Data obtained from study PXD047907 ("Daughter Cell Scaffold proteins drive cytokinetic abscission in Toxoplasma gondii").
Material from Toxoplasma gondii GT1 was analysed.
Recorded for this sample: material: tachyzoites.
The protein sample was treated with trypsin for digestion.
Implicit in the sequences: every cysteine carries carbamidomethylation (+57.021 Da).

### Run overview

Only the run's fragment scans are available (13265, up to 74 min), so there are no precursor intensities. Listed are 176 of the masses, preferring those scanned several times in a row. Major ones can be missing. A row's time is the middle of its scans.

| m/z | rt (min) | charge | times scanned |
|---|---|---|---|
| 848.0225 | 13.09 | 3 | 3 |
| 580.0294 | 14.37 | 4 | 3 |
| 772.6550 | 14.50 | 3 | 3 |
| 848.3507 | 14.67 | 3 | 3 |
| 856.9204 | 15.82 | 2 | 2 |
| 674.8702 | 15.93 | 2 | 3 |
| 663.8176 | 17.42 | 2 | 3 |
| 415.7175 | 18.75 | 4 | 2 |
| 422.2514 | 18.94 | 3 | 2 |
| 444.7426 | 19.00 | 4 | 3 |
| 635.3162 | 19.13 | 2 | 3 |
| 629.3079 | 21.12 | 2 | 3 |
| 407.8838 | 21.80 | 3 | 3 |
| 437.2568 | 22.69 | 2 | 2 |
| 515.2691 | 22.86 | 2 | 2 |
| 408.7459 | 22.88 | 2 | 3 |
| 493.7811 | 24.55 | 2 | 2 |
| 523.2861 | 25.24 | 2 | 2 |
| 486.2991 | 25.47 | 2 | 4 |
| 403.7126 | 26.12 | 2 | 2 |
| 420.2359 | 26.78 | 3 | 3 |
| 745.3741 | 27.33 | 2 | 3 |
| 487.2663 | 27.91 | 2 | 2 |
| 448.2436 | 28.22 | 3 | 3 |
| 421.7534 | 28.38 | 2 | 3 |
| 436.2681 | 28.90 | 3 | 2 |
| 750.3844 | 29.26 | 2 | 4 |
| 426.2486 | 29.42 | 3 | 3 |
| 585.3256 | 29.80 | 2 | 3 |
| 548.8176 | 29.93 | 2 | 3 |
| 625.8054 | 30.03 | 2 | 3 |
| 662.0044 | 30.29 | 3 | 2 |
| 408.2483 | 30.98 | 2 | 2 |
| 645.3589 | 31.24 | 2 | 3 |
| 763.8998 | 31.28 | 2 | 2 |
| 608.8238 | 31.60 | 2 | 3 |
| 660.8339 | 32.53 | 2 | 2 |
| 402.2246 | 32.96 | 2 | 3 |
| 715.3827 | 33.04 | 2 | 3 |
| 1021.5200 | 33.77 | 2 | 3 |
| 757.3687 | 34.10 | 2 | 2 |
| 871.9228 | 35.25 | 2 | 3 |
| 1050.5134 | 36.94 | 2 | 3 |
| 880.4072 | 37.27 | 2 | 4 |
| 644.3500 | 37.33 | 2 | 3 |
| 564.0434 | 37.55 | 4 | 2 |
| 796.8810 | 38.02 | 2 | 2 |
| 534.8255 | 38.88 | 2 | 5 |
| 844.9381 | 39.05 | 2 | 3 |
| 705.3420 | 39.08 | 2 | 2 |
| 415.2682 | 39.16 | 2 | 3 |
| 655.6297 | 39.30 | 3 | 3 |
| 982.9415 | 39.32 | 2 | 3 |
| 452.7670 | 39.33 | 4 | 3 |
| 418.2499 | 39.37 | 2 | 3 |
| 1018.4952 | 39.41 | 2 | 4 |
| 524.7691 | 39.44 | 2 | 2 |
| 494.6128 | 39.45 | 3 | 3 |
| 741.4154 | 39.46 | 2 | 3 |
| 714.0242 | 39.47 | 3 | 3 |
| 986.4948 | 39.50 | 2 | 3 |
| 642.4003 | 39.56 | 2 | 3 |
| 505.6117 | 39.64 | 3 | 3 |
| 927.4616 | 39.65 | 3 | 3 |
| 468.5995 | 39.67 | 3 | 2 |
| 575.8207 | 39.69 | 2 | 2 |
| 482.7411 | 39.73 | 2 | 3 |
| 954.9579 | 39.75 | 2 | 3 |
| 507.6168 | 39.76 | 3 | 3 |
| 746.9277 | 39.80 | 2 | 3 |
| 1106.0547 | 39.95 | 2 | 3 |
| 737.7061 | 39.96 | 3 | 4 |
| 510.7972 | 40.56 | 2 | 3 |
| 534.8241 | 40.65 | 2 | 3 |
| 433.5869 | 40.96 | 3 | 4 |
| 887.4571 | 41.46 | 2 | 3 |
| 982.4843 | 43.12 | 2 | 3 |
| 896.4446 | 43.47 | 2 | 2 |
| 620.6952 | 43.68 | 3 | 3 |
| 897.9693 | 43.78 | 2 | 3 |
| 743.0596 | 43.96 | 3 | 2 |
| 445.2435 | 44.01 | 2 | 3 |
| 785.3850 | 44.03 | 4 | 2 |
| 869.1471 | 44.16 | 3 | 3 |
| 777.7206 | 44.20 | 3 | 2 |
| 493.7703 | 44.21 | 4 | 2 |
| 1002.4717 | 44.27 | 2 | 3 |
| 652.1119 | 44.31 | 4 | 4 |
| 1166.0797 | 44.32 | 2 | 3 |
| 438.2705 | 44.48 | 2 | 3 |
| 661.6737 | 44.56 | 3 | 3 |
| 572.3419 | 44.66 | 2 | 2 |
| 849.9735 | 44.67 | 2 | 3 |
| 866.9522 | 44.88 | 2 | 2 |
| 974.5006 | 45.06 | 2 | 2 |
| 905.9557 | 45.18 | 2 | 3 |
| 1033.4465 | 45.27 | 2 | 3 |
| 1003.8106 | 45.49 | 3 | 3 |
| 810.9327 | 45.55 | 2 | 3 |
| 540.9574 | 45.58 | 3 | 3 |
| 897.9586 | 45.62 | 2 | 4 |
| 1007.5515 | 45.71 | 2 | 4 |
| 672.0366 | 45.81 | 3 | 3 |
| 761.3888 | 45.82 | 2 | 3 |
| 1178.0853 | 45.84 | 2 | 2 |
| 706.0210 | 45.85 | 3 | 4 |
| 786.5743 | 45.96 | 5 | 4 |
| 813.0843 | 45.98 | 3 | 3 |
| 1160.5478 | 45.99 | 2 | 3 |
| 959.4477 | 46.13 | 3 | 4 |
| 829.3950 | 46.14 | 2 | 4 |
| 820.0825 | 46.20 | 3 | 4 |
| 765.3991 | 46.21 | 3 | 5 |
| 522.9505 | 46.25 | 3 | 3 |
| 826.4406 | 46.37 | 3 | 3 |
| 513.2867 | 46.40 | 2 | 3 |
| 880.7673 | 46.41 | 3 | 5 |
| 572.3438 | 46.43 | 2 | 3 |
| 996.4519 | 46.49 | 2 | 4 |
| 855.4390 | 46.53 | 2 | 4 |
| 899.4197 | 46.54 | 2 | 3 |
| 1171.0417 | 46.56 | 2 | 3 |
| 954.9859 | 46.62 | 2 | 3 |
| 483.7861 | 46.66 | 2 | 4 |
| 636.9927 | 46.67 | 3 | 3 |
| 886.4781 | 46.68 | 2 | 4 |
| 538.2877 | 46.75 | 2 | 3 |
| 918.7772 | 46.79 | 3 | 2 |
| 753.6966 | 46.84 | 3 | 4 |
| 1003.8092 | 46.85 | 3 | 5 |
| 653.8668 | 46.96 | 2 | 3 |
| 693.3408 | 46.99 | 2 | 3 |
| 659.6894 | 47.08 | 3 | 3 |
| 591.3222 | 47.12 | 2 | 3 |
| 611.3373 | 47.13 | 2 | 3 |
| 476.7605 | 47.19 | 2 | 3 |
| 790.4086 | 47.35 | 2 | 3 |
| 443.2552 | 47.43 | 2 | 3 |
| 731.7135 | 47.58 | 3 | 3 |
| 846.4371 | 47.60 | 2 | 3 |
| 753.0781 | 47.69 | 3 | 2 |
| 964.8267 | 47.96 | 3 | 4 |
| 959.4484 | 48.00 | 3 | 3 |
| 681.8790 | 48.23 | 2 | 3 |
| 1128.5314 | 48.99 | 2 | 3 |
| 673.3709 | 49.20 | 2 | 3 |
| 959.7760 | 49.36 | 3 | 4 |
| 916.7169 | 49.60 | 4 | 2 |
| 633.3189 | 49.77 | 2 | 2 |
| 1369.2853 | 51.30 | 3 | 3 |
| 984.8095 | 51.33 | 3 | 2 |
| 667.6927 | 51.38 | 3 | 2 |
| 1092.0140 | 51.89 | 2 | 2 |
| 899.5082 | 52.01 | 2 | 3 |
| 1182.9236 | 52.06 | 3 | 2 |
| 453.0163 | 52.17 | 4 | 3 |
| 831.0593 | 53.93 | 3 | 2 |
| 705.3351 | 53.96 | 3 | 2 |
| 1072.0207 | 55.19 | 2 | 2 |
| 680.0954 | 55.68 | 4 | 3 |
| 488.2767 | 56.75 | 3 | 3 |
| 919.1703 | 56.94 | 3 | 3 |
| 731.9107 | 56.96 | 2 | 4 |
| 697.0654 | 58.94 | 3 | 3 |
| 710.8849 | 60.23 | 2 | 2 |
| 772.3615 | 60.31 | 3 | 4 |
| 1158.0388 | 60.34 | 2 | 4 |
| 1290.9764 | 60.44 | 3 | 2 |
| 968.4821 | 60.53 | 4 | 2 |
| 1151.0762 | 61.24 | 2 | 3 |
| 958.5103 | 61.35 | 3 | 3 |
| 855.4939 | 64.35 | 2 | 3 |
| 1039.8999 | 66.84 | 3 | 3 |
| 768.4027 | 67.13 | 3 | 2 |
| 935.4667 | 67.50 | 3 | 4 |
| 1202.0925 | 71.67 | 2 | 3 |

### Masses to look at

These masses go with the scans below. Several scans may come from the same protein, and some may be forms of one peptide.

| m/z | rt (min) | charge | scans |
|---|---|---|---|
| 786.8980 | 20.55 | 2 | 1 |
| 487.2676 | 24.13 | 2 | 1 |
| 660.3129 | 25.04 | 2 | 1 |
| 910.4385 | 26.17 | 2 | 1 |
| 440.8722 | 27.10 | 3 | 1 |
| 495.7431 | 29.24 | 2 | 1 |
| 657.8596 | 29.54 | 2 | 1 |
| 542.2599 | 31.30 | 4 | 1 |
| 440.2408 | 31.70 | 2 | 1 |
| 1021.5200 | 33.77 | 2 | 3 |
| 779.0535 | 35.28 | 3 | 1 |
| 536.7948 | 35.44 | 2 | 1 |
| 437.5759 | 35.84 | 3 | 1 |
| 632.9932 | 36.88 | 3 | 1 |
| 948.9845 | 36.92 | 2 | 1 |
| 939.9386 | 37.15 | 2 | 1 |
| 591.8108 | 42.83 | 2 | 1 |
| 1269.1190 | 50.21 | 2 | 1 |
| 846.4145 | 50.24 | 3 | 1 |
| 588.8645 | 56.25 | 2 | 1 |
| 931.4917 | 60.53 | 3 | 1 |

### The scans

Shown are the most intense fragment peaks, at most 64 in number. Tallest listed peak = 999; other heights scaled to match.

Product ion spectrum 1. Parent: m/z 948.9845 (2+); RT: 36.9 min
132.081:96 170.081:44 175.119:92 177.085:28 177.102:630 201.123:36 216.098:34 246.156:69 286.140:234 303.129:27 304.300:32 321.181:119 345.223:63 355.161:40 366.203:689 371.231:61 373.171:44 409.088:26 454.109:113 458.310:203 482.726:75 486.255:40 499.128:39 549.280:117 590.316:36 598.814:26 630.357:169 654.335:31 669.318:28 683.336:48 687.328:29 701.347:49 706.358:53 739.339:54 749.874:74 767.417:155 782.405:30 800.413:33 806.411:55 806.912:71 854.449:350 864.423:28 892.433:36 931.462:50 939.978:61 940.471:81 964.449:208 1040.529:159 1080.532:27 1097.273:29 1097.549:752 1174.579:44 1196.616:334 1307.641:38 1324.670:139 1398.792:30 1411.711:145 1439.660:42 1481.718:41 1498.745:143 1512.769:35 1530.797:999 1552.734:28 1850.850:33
Peak labels: 175.119 y1 +R; 246.156 y2 +A; 345.223 y3 +V; 458.310 y4 +L; 630.357 y6 +GD; 767.417 y7 +H; 854.449 y8 +S; 1040.529 y9 +W; 1097.549 y10 +G; 549.280 y10(2+); 1196.616 y11 +V; 598.814 y11(2+); 1324.670 y12 +Q; 1411.711 y13 +S; 706.358 y13(2+); 1498.745 y14 +S; 749.874 y14(2+); 806.411 y15(2+) +L; 892.433 y17(2+) +GD; 286.140 b3 +LGD; 486.255 b5 +LS; 701.347 b7 +SQ; 800.413 b8 +V; 1439.660 b14; 1552.734 b15 +L; 1080.532 y10-NH3; 1307.641 y12-NH3; 654.335 y12-NH3(2+); 1481.718 y14-NH3; 683.336 b7-H2O; 782.405 b8-H2O; 939.978 precursor-H2O(2+); 940.471 precursor-NH3(2+); 201.123 LS internal; 216.098 SQ internal; 303.129 SSQ internal; 373.171 GDLS internal; 806.912 y15(2+) iso1
Rank 1: LGDLSSQVGWSHGDLVAR (confidence 99%)
Protein: Ribosomal protein RPL13A (TGGT1_292130, A0A125YU05)

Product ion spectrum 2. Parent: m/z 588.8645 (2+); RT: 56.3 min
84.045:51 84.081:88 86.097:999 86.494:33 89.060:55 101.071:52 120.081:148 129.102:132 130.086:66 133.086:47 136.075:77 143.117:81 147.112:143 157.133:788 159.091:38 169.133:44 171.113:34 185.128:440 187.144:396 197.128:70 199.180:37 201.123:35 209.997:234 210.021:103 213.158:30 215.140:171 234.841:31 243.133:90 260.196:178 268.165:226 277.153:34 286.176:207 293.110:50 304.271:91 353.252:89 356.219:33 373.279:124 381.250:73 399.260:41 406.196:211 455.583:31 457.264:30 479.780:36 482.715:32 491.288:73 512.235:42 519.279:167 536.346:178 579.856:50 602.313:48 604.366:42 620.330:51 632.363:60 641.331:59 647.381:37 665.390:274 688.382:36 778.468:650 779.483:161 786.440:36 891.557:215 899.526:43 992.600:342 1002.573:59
Peak labels: 147.112 y1 +K; 260.196 y2 +L; 373.279 y3 +L; 536.346 y4 +Y; 665.390 y5 +E; 778.468 y6 +L; 891.557 y7 +L; 992.600 y8 +T; 185.128 b2 +AL; 286.176 b3 +T; 399.260 b4 +L; 129.102 y1-H2O; 130.086 y1-NH3; 647.381 y5-H2O; 268.165 b3-H2O; 381.250 b4-H2O; 786.440 b7-H2O; 899.526 b8-H2O; 157.133 a2; 579.856 precursor-H2O(2+); 187.144 LT-CO internal; 197.128 LT-H2O internal; 215.140 LT internal; 243.133 LE internal; 277.153 YL internal; 293.110 EY internal; 356.219 LLE internal; 406.196 LEY internal; 457.264 TLLE internal; 519.279 LLEY internal; 84.045 immonium E-H2O; 84.081 immonium K-NH3; 86.097 immonium L/I; 136.075 immonium Y
Rank 1: ALTLLEYLLK (confidence 99%)
Protein: ENTH domain-containing protein (TGGT1_214180, S7W5J5)

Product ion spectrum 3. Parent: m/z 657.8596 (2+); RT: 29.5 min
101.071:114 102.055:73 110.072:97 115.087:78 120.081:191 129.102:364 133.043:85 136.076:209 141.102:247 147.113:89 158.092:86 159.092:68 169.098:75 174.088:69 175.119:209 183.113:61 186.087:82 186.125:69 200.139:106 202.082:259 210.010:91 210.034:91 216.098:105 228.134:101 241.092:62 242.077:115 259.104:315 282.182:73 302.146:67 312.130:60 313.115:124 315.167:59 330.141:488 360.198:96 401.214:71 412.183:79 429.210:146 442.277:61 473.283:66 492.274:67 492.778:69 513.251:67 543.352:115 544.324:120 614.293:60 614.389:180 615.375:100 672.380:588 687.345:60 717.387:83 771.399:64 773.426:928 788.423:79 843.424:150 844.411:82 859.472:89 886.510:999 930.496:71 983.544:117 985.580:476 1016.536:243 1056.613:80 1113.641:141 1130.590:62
Peak labels: 175.119 y1 +R; 360.198 y4 +GGA; 473.283 y5 +L; 544.324 y6 +A; 672.380 y8 +GA; 773.426 y9 +T; 886.510 y10 +L; 985.580 y11 +V; 1056.613 y12 +A; 1113.641 y13 +G; 202.082 b2 +NS; 259.104 b3 +G; 330.141 b4 +A; 429.210 b5 +V; 771.399 b9; 158.092 y1-NH3; 241.092 b3-H2O; 242.077 b3-NH3; 312.130 b4-H2O; 313.115 b4-NH3; 412.183 b5-NH3; 174.088 a2; 302.146 a4; 401.214 a5; 186.087 GGA internal; 216.098 SGA internal; 228.134 GAV internal; 315.167 SGAV internal
Rank 1: NSGAVLTGAALGGAR (confidence 99%)
Protein: Apical complex lysine methyltransferase (TGGT1_216080, A0A125YQK7)

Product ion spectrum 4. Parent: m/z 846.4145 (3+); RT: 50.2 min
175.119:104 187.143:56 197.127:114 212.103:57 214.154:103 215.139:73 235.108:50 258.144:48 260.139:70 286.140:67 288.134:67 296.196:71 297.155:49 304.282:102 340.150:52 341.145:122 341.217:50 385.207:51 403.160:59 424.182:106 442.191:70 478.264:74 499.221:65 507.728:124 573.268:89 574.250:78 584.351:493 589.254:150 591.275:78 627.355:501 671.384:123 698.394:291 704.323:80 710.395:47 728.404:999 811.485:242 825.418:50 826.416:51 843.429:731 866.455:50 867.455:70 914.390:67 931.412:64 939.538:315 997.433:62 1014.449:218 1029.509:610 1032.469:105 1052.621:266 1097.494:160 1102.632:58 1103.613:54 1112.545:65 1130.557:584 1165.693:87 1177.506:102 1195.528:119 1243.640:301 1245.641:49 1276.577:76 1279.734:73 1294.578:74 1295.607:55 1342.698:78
Peak labels: 175.119 y1 +R; 584.351 y5; 671.384 y6 +S; 728.404 y7 +G; 843.429 y8 +D; 1029.509 y9 +W; 1130.557 y10 +T; 1243.640 y11 +I; 1342.698 y12 +V; 591.275 b5; 931.412 b8 +PNE; 1032.469 b9 +T; 1195.528 b10 +Y; 1294.578 b11 +V; 710.395 y7-H2O; 825.418 y8-H2O; 1112.545 y10-H2O; 340.150 b3-NH3; 573.268 b5-H2O; 574.250 b5-NH3; 914.390 b8-NH3; 1014.449 b9-H2O; 1177.506 b10-H2O; 1276.577 b11-H2O; 214.154 a2; 187.143 IT-CO internal; 197.127 IT-H2O internal; 212.103 PN internal; 215.139 IT internal; 235.108 FS internal; 260.139 TW-CO internal; 288.134 TW internal; 297.155 PAQ internal; 341.145 PNE internal; 403.160 TWD internal; 442.191 PNET internal; 704.323 PNETYV internal; 826.416 y8-H2O iso1
Rank 1: QIDFSPNETYVITWDGSPAQLR (confidence 99%)
Protein: Eukaryotic translation initiation factor 3 subunit B (TGGT1_222860, A0A125YS98)

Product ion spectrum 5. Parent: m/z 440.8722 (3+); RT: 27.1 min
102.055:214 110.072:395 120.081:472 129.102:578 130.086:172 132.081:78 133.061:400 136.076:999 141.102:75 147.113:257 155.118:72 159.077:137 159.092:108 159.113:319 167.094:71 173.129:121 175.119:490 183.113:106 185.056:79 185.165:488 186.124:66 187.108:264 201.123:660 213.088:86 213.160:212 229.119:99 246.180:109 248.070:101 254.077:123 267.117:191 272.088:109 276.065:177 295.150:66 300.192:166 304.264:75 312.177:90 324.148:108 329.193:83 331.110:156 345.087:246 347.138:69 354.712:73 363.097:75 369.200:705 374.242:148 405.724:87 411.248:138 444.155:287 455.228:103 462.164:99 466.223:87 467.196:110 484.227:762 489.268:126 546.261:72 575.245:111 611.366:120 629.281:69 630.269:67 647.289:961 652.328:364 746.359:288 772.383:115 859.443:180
Peak labels: 175.119 y1 +R; 312.177 y2 +H; 369.200 y3 +G; 484.227 y4 +N(deam); 647.289 y5 +Y; 324.148 y5(2+); 746.359 y6 +V; 859.443 y7 +L; 276.065 b2 +DC; 363.097 b3 +S; 462.164 b4 +V; 575.245 b5 +L; 295.150 y2-NH3; 467.196 y4-NH3; 630.269 y5-NH3; 345.087 b3-H2O; 444.155 b4-H2O; 248.070 a2; 159.113 SV-CO internal; 185.165 VL-CO internal; 187.108 SV internal; 213.160 VL internal; 300.192 SVL internal; 347.138 CSV internal; 110.072 immonium H; 136.076 immonium Y
Rank 1: DCSVLVYN(deam)GHR (confidence 99%)
Protein: Eukaryotic translation initiation factor 3 subunit B (TGGT1_222860, A0A125YS98)

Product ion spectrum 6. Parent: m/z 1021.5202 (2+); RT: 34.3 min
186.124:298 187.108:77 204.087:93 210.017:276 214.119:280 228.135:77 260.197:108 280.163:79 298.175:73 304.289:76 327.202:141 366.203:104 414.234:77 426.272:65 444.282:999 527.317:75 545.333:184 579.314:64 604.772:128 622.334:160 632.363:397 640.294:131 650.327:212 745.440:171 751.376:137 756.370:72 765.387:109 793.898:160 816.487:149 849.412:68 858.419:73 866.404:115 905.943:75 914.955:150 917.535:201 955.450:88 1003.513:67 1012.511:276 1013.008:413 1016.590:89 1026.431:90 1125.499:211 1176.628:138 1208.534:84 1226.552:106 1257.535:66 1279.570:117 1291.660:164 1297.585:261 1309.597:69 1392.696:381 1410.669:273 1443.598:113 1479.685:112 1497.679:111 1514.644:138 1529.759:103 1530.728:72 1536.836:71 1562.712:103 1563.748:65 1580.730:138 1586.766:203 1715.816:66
Peak labels: 260.197 y2 +LK; 632.363 y6; 745.440 y7 +L; 816.487 y8 +A; 1226.552 b10; 1297.585 b11 +A; 1410.669 b12 +L; 1208.534 b10-H2O; 604.772 b10-H2O(2+); 1279.570 b11-H2O; 640.294 b11-H2O(2+); 1012.511 precursor-H2O(2+); 1013.008 precursor-NH3(2+)
Rank 1: YMTDGM(ox)LLREALVDASLK (confidence 40%); else YM(ox)TDGMLLREALVDASLK (confidence 20%)
The site of the modification is ambiguous.
Protein: RNA helicase (TGGT1_312280, A0A125YKC5), if the peptide is right

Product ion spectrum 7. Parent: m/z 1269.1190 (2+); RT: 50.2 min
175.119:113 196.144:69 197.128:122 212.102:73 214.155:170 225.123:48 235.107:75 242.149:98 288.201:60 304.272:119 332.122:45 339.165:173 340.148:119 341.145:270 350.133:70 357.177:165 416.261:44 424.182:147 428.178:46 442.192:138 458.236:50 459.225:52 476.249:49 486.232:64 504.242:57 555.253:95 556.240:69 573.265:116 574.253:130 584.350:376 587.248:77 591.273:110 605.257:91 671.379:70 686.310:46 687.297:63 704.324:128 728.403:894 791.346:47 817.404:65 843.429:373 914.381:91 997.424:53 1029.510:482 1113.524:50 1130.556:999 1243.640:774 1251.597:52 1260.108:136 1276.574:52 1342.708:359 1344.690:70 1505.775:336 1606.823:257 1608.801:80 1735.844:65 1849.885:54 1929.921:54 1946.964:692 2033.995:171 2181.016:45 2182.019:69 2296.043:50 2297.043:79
Same neutral mass as scan 4, in a different charge state and at about the same time. Recurring here: scan 4's y5, y6, y7, y8, y9, y10, y11 and y12.
Peak labels: 175.119 y1 +R; 288.201 y2 +L; 416.261 y3 +Q; 584.350 y5 +PA; 671.379 y6 +S; 728.403 y7 +G; 843.429 y8 +D; 1029.510 y9 +W; 1130.556 y10 +T; 1243.640 y11 +I; 1342.708 y12 +V; 1505.775 y13 +Y; 1606.823 y14 +T; 1735.844 y15 +E; 1849.885 y16 +N; 1946.964 y17 +P; 2033.995 y18 +S; 242.149 b2 +QI; 357.177 b3 +D; 504.242 b4 +F; 591.273 b5 +S; 1113.524 y10-NH3; 1929.921 y17-NH3; 225.123 b2-NH3; 339.165 b3-H2O; 340.148 b3-NH3; 486.232 b4-H2O; 573.265 b5-H2O; 574.253 b5-NH3; 914.381 b8-NH3; 1276.574 b11-H2O; 214.155 a2; 476.249 a4; 1260.108 precursor-H2O(2+); 212.102 PN internal; 235.107 FS internal; 332.122 DFS-H2O internal; 341.145 PNE internal; 350.133 DFS internal; 428.178 SPNE internal; 442.192 PNET internal; 605.257 PNETY internal; 704.324 PNETYV internal
Rank 1: QIDFSPNETYVITWDGSPAQLR (confidence 99%)
Protein: Eukaryotic translation initiation factor 3 subunit B (TGGT1_222860, A0A125YS98)

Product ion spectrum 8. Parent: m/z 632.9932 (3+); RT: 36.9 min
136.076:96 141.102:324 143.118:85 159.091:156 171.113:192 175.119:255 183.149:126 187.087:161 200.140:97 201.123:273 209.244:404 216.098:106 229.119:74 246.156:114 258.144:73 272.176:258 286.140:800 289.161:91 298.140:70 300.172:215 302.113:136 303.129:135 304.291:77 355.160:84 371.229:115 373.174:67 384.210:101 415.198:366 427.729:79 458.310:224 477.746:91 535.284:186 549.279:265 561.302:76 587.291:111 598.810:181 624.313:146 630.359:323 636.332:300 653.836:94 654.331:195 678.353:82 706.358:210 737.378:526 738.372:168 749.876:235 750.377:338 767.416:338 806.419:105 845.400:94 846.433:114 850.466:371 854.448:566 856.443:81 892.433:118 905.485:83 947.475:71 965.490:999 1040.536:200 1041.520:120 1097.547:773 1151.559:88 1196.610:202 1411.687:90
The same neutral mass as scan 1, in a different charge state and at about the same time. Recurring here: that scan's y10(2+), y11, y11(2+), y13, y13(2+), y14(2+), y15(2+) and y17(2+).
Peak labels: 175.119 y1 +R; 246.156 y2 +A; 458.310 y4 +LV; 630.359 y6 +GD; 767.416 y7 +H; 384.210 y7(2+); 854.448 y8 +S; 427.729 y8(2+); 1040.536 y9 +W; 1097.547 y10 +G; 549.279 y10(2+); 1196.610 y11 +V; 598.810 y11(2+); 1411.687 y13 +SQ; 706.358 y13(2+); 749.876 y14(2+) +S; 806.419 y15(2+) +L; 892.433 y17(2+) +GD; 171.113 b2 +LG; 286.140 b3 +D; 750.377 y7-NH3; 653.836 y12-H2O(2+); 654.331 y12-NH3(2+); 143.118 a2; 258.144 a3; 201.123 LS internal; 216.098 SQ internal; 229.119 DL internal; 303.129 SSQ internal; 373.174 GDLS internal; 159.091 immonium W
Rank 1: LGDLSSQVGWSHGDLVAR (confidence 99%)
Protein: Ribosomal protein RPL13A (TGGT1_292130, A0A125YU05)

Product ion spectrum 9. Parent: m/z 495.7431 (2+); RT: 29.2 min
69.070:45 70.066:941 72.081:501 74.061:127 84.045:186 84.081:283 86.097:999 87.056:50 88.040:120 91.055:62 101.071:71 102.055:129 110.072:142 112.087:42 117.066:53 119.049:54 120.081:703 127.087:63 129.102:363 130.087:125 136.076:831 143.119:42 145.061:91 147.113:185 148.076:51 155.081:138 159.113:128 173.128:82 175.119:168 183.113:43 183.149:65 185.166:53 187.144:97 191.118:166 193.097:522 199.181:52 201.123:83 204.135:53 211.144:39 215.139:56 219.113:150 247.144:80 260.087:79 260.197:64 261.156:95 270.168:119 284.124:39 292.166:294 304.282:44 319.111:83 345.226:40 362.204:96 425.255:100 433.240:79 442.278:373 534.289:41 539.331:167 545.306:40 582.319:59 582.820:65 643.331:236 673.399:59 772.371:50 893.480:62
Peak labels: 175.119 y1 +R; 643.331 y5; 772.371 y6 +E; 219.113 b2 +FA; 191.118 a2; 70.066 immonium P; 84.045 immonium E-H2O; 87.056 immonium N; 102.055 immonium E; 112.087 immonium R-NH3; 120.081 immonium F
Rank 1: FAEPNAWR (confidence 90%)
Protein: RNA helicase (TGGT1_312280, A0A125YKC5)

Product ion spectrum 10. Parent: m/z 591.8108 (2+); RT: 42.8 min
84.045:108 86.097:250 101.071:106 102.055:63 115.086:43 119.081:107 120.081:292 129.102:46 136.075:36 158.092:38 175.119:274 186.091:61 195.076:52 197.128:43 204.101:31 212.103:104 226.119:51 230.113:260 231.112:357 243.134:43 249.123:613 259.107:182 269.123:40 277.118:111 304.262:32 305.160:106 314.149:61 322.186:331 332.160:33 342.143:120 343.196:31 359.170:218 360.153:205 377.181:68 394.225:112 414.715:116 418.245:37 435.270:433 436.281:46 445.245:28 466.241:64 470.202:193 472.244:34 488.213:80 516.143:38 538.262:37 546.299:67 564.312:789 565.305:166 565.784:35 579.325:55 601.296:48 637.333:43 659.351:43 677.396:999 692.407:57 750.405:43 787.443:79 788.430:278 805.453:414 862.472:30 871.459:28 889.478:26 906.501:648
Peak labels: 175.119 y1 +R; 322.186 y2 +F; 435.270 y3 +I; 564.312 y4 +E; 677.396 y5 +L; 805.453 y6 +Q; 906.501 y7 +T; 277.118 b2 +EF; 158.092 y1-NH3; 305.160 y2-NH3; 418.245 y3-NH3; 546.299 y4-H2O; 787.443 y6-H2O; 788.430 y6-NH3; 394.225 y6-H2O(2+); 889.478 y7-NH3; 445.245 y7-NH3(2+); 259.107 b2-H2O; 360.153 b3-H2O; 488.213 b4-H2O; 601.296 b5-H2O; 102.055 a1; 249.123 a2; 212.103 TQ-H2O internal; 230.113 TQ internal; 243.134 LE internal; 343.196 TQL internal; 359.170 FTQ-H2O internal; 377.181 FTQ internal; 84.045 immonium E-H2O; 86.097 immonium L/I; 101.071 immonium Q; 120.081 immonium F
Rank 1: EFTQLEIFR (confidence 99%)
Protein: Eukaryotic translation initiation factor 3 subunit B (TGGT1_222860, A0A125YS98)

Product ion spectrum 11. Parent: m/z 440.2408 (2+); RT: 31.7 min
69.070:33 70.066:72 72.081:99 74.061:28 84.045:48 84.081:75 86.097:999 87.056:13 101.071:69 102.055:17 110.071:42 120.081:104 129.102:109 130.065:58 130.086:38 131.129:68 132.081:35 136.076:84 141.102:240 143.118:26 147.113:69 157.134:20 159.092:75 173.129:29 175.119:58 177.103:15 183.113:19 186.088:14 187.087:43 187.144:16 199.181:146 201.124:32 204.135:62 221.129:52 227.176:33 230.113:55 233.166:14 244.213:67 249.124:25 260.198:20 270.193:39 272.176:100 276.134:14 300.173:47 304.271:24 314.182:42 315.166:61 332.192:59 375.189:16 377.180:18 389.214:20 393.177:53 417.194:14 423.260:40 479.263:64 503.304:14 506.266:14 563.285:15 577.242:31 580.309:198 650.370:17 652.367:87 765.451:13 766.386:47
Peak labels: 147.113 y1 +K; 204.135 y2 +G; 332.192 y3 +Q; 479.263 y4 +F; 580.309 y5 +T; 766.386 y6 +W; 300.173 b2 +IW; 129.102 y1-H2O; 130.086 y1-NH3; 314.182 y3-H2O; 315.166 y3-NH3; 563.285 y5-NH3; 375.189 y6-NH3(2+); 272.176 a2; 186.088 QG internal; 221.129 TF-CO internal; 249.124 TF internal; 276.134 FQ internal; 377.180 TFQ internal; 74.061 immonium T; 84.045 immonium Q-NH3; 84.081 immonium K-NH3; 86.097 immonium L/I; 101.071 immonium Q; 120.081 immonium F; 159.092 immonium W
Rank 1: IWTFQGK (confidence 99%)
Protein: Eukaryotic translation initiation factor 3 subunit B (TGGT1_222860, A0A125YS98)

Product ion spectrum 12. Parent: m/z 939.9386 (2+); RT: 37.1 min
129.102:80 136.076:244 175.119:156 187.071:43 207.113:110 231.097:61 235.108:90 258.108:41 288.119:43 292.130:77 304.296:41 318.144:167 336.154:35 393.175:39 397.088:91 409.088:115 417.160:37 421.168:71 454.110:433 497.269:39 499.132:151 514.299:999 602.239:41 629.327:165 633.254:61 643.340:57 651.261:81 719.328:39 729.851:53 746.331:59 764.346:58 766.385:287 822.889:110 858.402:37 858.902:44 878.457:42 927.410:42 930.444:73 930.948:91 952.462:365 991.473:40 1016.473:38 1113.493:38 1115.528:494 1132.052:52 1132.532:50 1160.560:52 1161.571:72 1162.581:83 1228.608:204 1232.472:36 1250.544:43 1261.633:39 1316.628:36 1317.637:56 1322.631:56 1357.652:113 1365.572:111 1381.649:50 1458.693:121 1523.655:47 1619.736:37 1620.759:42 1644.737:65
Peak labels: 175.119 y1 +R; 514.299 y4 +PIE; 629.327 y5 +D; 766.385 y6 +H; 952.462 y7 +W; 1115.528 y8 +Y; 1228.608 y9 +I; 1357.652 y10 +E; 1458.693 y11 +T; 729.851 y11(2+); 822.889 y13(2+) +GE; 858.402 y14(2+) +A; 235.108 b2 +YA; 292.130 b3 +G; 421.168 b4 +E; 651.261 b6 +TE; 764.346 b7 +I; 927.410 b8 +Y; 1113.493 b9 +W; 1250.544 b10 +H; 1365.572 b11 +D; 497.269 y4-NH3; 633.254 b6-H2O; 746.331 b7-H2O; 207.113 a2; 393.175 a4; 187.071 GE internal; 231.097 ET internal; 258.108 AGE internal; 288.119 GET internal; 417.160 GETE internal; 602.239 YWHD internal; 136.076 immonium Y; 858.902 y14(2+) iso1
Rank 1: YAGETEIYWHDPIER (confidence 99%)
Protein: Eukaryotic translation initiation factor 3 subunit B (TGGT1_222860, A0A125YS98)

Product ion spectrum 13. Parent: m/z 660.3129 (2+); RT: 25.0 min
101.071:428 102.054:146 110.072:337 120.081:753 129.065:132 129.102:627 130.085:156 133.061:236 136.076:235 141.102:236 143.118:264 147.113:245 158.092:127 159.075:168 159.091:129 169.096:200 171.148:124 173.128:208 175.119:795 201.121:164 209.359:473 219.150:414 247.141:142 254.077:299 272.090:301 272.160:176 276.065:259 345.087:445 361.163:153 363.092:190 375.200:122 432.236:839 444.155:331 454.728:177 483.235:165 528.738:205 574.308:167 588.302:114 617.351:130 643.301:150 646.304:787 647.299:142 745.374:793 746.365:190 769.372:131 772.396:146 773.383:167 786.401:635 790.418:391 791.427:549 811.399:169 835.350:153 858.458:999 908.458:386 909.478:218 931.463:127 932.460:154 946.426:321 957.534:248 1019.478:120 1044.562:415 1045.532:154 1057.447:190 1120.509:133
Against scan 5, the neutral mass is about 0.98 Da lighter. The peaks in common include that scan's b2, b3 and y1. Moved by the same mass: that scan's y4 to 483.235, y5 to 646.304, y6 to 745.374, y7 to 858.458.
Peak labels: 175.119 y1 +R; 483.235 y4 +NGH; 646.304 y5 +Y; 745.374 y6 +V; 858.458 y7 +L; 957.534 y8 +V; 1044.562 y9 +S; 276.065 b2 +DC; 363.092 b3 +S; 158.092 y1-NH3; 345.087 b3-H2O; 444.155 b4-H2O; 110.072 immonium H; 136.076 immonium Y
Rank 1: DCSVLVYNGHR (confidence 99%)
Protein: Eukaryotic translation initiation factor 3 subunit B (TGGT1_222860, A0A125YS98)

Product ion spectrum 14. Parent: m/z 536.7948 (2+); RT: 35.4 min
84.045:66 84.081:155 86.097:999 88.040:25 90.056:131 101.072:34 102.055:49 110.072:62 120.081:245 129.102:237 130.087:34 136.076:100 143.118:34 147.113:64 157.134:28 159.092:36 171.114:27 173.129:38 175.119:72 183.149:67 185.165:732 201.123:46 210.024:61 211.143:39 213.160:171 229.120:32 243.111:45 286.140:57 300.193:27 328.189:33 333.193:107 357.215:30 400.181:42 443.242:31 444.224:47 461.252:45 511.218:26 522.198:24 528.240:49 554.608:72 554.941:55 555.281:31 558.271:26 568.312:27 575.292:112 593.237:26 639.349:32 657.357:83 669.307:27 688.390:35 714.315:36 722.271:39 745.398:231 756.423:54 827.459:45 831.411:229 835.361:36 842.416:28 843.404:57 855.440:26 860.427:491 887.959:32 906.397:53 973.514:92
Peak labels: 147.113 y1 +K; 333.193 y2 +W; 461.252 y3 +Q; 575.292 y4 +N; 745.398 y6 +GL; 860.427 y7 +D; 973.514 y8 +L; 213.160 b2 +VL; 328.189 b3 +D; 129.102 y1-H2O; 130.087 y1-NH3; 443.242 y3-H2O; 444.224 y3-NH3; 558.271 y4-NH3; 842.416 y7-H2O; 843.404 y7-NH3; 185.165 a2; 300.193 a3; 143.118 GL-CO internal; 171.114 GL internal; 201.123 LD-CO internal; 229.120 LD internal; 243.111 NQ internal; 286.140 LDG internal; 400.181 DGLN internal; 84.045 immonium Q-NH3; 84.081 immonium K-NH3; 86.097 immonium L/I; 88.040 immonium D; 101.072 immonium Q; 159.092 immonium W
Rank 1: VLDGLNQWK (confidence 99%)
Protein: Eukaryotic translation initiation factor 3 subunit B (TGGT1_222860, A0A125YS98)

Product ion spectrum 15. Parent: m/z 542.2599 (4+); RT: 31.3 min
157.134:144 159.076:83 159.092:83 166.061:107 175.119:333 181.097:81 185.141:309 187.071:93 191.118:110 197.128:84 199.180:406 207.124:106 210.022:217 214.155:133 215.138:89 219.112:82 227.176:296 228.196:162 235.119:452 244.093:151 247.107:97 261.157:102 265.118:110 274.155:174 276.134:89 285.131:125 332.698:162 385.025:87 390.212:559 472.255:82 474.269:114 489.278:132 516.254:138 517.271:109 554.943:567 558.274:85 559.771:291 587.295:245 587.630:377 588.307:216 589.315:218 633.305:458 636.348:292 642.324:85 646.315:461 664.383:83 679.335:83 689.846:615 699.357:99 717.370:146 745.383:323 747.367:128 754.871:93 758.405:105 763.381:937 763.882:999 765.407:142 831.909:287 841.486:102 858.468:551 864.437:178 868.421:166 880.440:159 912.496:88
Peak labels: 175.119 y1 +R; 664.383 y5; 332.698 y5(2+); 390.212 y6(2+) +D; 516.254 y8(2+) +HD; 559.771 y9(2+) +S; 633.305 y10(2+) +F; 689.846 y11(2+) +L; 763.381 y12(2+) +F; 831.909 y13(2+) +H; 554.943 y13(3+); 880.440 y14(2+) +P; 587.295 y14(3+); 244.093 b3 +GGE; 754.871 y12-NH3(2+); 587.630 y14(3+) iso1; 763.882 y12(2+) iso1
Rank 1: GGEYPHFLFSHDDRYVAR (confidence 99%)
Protein: Eukaryotic translation initiation factor 3 subunit B (TGGT1_222860, A0A125YS98)

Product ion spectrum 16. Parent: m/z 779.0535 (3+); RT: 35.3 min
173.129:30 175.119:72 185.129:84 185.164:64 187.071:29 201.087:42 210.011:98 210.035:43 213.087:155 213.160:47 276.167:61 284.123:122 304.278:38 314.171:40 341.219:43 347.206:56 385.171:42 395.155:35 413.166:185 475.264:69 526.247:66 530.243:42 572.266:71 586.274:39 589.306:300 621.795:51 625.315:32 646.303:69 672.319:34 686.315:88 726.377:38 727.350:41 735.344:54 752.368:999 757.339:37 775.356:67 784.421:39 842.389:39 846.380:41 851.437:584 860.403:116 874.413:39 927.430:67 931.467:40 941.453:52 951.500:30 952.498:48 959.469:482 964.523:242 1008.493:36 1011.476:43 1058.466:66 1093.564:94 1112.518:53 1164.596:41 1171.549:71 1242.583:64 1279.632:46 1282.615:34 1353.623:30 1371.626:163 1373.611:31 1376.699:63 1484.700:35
Peak labels: 175.119 y1 +R; 276.167 y2 +T; 347.206 y3 +A; 475.264 y4 +Q; 589.306 y5 +N; 752.368 y6 +Y; 851.437 y7 +V; 964.523 y8 +L; 1093.564 y9 +E; 1164.596 y10 +A; 1279.632 y11 +D; 1376.699 y12 +P; 185.129 b2 +LA; 314.171 b3 +E; 530.243 b5 +TD; 860.403 b8 +KSD; 959.469 b9 +V; 1171.549 b11 +PD; 586.274 b11(2+); 1242.583 b12 +A; 621.795 b12(2+); 1371.626 b13 +E; 686.315 b13(2+); 1484.700 b14 +L; 735.344 y6-NH3; 842.389 b8-H2O; 941.453 b9-H2O; 1353.623 b13-H2O; 931.467 a9; 185.164 LV-CO internal; 187.071 DA internal; 201.087 AE internal; 213.087 PD internal; 213.160 LV internal; 284.123 PDA internal; 413.166 PDAE internal; 526.247 PDAEL internal; 625.315 PDAELV internal
Rank 1: LAETDKSDVPDAELVYNQATR (confidence 99%)
Protein: Apical complex lysine methyltransferase (TGGT1_216080, A0A125YQK7)

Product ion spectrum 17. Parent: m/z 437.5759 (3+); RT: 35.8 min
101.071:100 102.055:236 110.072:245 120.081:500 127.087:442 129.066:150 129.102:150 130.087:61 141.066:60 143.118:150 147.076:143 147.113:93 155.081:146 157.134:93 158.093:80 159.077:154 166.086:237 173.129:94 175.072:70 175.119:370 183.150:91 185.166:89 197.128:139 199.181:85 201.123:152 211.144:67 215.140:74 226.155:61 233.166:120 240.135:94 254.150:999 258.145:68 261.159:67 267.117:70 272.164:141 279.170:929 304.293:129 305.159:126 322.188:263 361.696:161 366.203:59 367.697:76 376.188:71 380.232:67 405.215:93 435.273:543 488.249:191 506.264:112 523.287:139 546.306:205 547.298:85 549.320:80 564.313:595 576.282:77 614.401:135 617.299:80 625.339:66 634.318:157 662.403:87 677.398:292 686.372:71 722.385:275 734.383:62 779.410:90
Compared with scan 10, this peptide measures about 128.10 Da heavier. Recurring here: that scan's y1, y2, y3, y4 and y5. Shifted by that mass: that scan's b2 to 405.215 (b3 here).
Peak labels: 175.119 y1 +R; 322.188 y2 +F; 435.273 y3 +I; 564.313 y4 +E; 677.398 y5 +L; 258.145 b2 +KE; 405.215 b3 +F; 506.264 b4 +T; 634.318 b5 +Q; 158.093 y1-NH3; 305.159 y2-NH3; 546.306 y4-H2O; 240.135 b2-H2O; 488.249 b4-H2O; 617.299 b5-NH3; 101.071 immonium Q; 102.055 immonium E; 120.081 immonium F
Rank 1: KEFTQLEIFR (confidence 99%)
Protein: Eukaryotic translation initiation factor 3 subunit B (TGGT1_222860, A0A125YS98)

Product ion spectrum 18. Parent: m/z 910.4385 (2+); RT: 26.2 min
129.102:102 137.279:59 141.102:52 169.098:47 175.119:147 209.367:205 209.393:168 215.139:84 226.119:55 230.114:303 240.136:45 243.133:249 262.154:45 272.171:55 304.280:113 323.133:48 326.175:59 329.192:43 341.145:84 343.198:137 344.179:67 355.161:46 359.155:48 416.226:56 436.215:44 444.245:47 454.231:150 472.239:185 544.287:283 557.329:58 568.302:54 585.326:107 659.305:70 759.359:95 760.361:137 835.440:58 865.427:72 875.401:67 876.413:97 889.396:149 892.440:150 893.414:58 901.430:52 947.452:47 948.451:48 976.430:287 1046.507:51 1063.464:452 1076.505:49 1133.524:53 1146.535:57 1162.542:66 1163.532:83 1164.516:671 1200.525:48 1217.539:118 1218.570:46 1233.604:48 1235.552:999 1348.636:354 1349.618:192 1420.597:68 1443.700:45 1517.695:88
Peak labels: 175.119 y1 +R; 272.171 y2 +P; 329.192 y3 +G; 416.226 y4 +S; 544.287 y6 +GA; 659.305 y7 +D; 760.361 y8 +T; 889.396 y9 +E; 976.430 y10 +S; 1063.464 y11 +S; 1164.516 y12 +T; 1235.552 y13 +A; 1348.636 y14 +I; 243.133 b2 +LE; 344.179 b3 +T; 472.239 b4 +Q; 585.326 b5 +I; 1217.539 y13-H2O; 326.175 b3-H2O; 454.231 b4-H2O; 568.302 b5-NH3; 215.139 a2; 444.245 a4; 557.329 a5; 901.430 precursor-H2O(2+); 230.114 TQ internal; 341.145 ETQ-H2O internal; 343.198 TQI internal; 359.155 ETQ internal
Rank 1: LETQIATSSETDGASGPR (confidence 99%)
Protein: mRNA (guanine-N(7))-methyltransferase (TGGT1_272720, S7V416)

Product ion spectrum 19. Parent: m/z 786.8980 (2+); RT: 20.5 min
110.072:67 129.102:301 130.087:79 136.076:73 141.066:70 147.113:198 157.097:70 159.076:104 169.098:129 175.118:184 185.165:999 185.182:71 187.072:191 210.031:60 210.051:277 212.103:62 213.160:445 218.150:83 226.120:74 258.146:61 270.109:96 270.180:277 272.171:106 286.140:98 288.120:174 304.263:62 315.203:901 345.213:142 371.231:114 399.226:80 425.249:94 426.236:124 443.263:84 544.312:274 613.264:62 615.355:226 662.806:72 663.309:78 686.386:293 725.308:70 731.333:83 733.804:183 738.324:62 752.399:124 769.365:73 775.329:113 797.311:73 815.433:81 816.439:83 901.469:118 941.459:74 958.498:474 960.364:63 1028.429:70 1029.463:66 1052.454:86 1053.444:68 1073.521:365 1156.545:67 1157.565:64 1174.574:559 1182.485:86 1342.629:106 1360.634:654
Peak labels: 147.113 y1 +K; 218.150 y2 +A; 315.203 y3 +P; 443.263 y4 +Q; 544.312 y5 +T; 615.355 y6 +A; 686.386 y7 +A; 901.469 y9 +NT; 958.498 y10 +G; 1073.521 y11 +D; 1174.574 y12 +T; 1360.634 y14 +GE; 213.160 b2 +LV; 270.180 b3 +G; 399.226 b4 +E; 129.102 y1-H2O; 130.087 y1-NH3; 425.249 y4-H2O; 426.236 y4-NH3; 941.459 y10-NH3; 1156.545 y12-H2O; 1342.629 y14-H2O; 185.165 a2; 371.231 a4; 157.097 VG internal; 159.076 GE-CO internal; 169.098 PA internal; 187.072 GE internal; 226.120 QP internal; 270.109 GET-H2O internal; 286.140 VGE internal; 288.120 GET internal
Rank 1: LVGETDGNTAATQPAK (confidence 99%)
Protein: mRNA (guanine-N(7))-methyltransferase (TGGT1_272720, S7V416)

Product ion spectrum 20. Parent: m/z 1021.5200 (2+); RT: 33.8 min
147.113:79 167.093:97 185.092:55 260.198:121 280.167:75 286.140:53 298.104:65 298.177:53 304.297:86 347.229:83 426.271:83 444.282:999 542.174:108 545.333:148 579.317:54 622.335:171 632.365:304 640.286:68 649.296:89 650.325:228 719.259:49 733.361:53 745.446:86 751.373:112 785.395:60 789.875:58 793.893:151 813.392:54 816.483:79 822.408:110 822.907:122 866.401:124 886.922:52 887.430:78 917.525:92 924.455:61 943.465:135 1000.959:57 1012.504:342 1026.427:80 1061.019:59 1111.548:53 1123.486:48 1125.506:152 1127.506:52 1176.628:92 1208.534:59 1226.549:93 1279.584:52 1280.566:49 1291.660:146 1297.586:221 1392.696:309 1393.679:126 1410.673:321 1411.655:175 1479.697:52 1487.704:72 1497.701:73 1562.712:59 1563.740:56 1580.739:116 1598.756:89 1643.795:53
Peak labels: 147.113 y1 +K; 260.198 y2 +L; 347.229 y3 +S; 632.365 y6 +VDA; 745.446 y7 +L; 816.483 y8 +A; 1226.549 b10; 1297.586 b11 +A; 649.296 b11(2+); 1410.673 b12 +L; 1208.534 b10-H2O; 1279.584 b11-H2O; 1280.566 b11-NH3; 640.286 b11-H2O(2+); 1012.504 precursor-H2O(2+); 286.140 VDA internal
Rank 1: YMTDGM(ox)LLREALVDASLK (confidence 55%); else YM(ox)TDGMLLREALVDASLK (confidence 35%)
The site of the modification is ambiguous.
Protein: RNA helicase (TGGT1_312280, A0A125YKC5)

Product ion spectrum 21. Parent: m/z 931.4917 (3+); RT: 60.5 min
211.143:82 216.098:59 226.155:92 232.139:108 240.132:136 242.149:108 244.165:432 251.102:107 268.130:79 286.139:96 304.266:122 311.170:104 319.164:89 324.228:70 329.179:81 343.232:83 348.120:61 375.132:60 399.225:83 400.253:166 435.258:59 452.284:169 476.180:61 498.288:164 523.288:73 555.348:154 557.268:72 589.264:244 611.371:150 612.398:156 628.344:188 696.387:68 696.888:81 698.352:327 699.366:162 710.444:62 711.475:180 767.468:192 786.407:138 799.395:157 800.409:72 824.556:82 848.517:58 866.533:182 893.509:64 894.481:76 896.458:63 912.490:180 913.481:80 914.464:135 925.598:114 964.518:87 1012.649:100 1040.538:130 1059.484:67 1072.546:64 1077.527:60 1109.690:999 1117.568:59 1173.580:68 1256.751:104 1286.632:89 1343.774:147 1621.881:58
Peak labels: 244.165 y2 +PK; 343.232 y3 +V; 400.253 y4 +G; 612.398 y6 +LV; 711.475 y7 +V; 824.556 y8 +I; 925.598 y9 +T; 1012.649 y10 +S; 1109.690 y11 +P; 555.348 y11(2+); 1256.751 y12 +F; 1343.774 y13 +S; 1621.881 y15 +DY; 329.179 b3 +LSQ; 589.264 b5 +ME; 799.395 b7 +PL; 912.490 b8 +L; 1040.538 b9 +Q; 1286.632 b11 +MD; 226.155 y2-H2O; 311.170 b3-H2O; 894.481 b8-H2O; 211.143 PL internal; 216.098 SQ internal; 242.149 LQ internal; 251.102 YS internal; 268.130 PST-H2O internal; 286.139 PST internal; 324.228 PLL internal; 375.132 QMD internal; 452.284 PLLQ internal; 476.180 SQME internal; 498.288 PSTIV internal; 611.371 PSTIVL internal; 698.352 PLLQMD internal
Rank 1: LSQMEPLLQMDYSFPSTIVLVGVPK (confidence 99%)
Protein: Eukaryotic translation initiation factor 3 subunit B (TGGT1_222860, A0A125YS98)

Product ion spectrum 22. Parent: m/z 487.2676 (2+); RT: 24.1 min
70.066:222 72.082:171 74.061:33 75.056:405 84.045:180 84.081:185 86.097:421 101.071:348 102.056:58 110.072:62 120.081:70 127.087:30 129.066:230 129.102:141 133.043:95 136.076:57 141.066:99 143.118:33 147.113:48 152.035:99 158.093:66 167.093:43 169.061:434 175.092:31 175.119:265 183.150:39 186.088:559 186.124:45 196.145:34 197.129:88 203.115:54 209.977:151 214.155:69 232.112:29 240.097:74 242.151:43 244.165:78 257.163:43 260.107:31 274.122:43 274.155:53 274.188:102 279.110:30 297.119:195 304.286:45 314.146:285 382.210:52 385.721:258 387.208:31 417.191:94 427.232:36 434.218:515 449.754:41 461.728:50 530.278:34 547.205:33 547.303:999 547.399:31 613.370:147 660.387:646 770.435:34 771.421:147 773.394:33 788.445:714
Peak labels: 175.119 y1 +R; 274.188 y2 +V; 434.218 y3 +C; 547.303 y4 +I; 274.155 y4(2+); 660.387 y5 +I; 788.445 y6 +Q; 186.088 b2 +GQ; 314.146 b3 +Q; 427.232 b4 +I; 257.163 y2-NH3; 417.191 y3-NH3; 530.278 y4-NH3; 771.421 y6-NH3; 169.061 b2-NH3; 297.119 b3-NH3; 158.093 a2; 214.155 QI-CO internal; 232.112 CV-CO internal; 242.151 QI internal; 260.107 CV internal; 274.122 IC internal; 387.208 IIC internal; 72.082 immonium V; 84.045 immonium Q-NH3; 86.097 immonium L/I; 101.071 immonium Q; 133.043 immonium C(cam)
Rank 1: GQQIICVR (confidence 99%)
Protein: Ribosomal protein RPL13A (TGGT1_292130, A0A125YU05)

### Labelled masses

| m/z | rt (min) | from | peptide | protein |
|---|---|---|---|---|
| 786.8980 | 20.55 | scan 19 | LVGETDGNTAATQPAK | mRNA (guanine-N(7))-methyltransferase (S7V416) |
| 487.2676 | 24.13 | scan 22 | GQQIICVR | Ribosomal protein RPL13A (A0A125YU05) |
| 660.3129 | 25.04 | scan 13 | DCSVLVYNGHR | Eukaryotic translation initiation factor 3 subunit B (A0A125YS98) |
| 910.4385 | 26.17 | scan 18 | LETQIATSSETDGASGPR | mRNA (guanine-N(7))-methyltransferase (S7V416) |
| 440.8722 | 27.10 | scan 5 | DCSVLVYN(deam)GHR | Eukaryotic translation initiation factor 3 subunit B (A0A125YS98) |
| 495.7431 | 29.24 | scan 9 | FAEPNAWR | RNA helicase (A0A125YKC5) |
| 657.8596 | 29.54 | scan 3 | NSGAVLTGAALGGAR | Apical complex lysine methyltransferase (A0A125YQK7) |
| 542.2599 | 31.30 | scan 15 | GGEYPHFLFSHDDRYVAR | Eukaryotic translation initiation factor 3 subunit B (A0A125YS98) |
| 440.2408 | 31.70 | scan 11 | IWTFQGK | Eukaryotic translation initiation factor 3 subunit B (A0A125YS98) |
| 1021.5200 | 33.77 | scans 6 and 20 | YMTDGM(ox)LLREALVDASLK (site uncertain) | RNA helicase (A0A125YKC5) |
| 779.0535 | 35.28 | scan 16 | LAETDKSDVPDAELVYNQATR | Apical complex lysine methyltransferase (A0A125YQK7) |
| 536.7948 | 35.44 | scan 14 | VLDGLNQWK | Eukaryotic translation initiation factor 3 subunit B (A0A125YS98) |
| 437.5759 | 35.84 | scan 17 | KEFTQLEIFR | Eukaryotic translation initiation factor 3 subunit B (A0A125YS98) |
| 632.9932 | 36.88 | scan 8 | LGDLSSQVGWSHGDLVAR | Ribosomal protein RPL13A (A0A125YU05) |
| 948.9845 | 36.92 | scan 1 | LGDLSSQVGWSHGDLVAR | Ribosomal protein RPL13A (A0A125YU05) |
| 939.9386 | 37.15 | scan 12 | YAGETEIYWHDPIER | Eukaryotic translation initiation factor 3 subunit B (A0A125YS98) |
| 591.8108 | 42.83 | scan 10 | EFTQLEIFR | Eukaryotic translation initiation factor 3 subunit B (A0A125YS98) |
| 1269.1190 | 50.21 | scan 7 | QIDFSPNETYVITWDGSPAQLR | Eukaryotic translation initiation factor 3 subunit B (A0A125YS98) |
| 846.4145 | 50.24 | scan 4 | QIDFSPNETYVITWDGSPAQLR | Eukaryotic translation initiation factor 3 subunit B (A0A125YS98) |
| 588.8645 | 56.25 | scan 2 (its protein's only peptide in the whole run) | ALTLLEYLLK | ENTH domain-containing protein (S7W5J5) (rests on one peptide) |
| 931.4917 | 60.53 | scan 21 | LSQMEPLLQMDYSFPSTIVLVGVPK | Eukaryotic translation initiation factor 3 subunit B (A0A125YS98) |

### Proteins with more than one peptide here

- Scans 1, 8 and 22: 2 peptides of Ribosomal protein RPL13A (TGGT1_292130, A0A125YU05). These scans cover residues 113-120 and 221-238 of its 286 residues.
- Scans 3 and 16: 2 peptides of Apical complex lysine methyltransferase (TGGT1_216080, A0A125YQK7). These scans cover residues 13-27 and 570-590 of its 709 residues.
- Scans 4, 5, 7, 10, 11, 12, 13, 14, 15, 17 and 21: 9 peptides of Eukaryotic translation initiation factor 3 subunit B (TGGT1_222860, A0A125YS98). These scans cover residues 43-67, 194-219, 271-292, 320-337, 465-474, 630-636 and 707-715 of its 756 residues.
- Scans 9 and 20: 2 peptides of RNA helicase (TGGT1_312280, A0A125YKC5). These scans cover residues 647-664 and 1193-1200 of its 1206 residues. Scan 6 may belong here too.
- Scans 18 and 19: 2 peptides of mRNA (guanine-N(7))-methyltransferase (TGGT1_272720, S7V416). These scans cover residues 434-449 and 569-586 of its 1286 residues.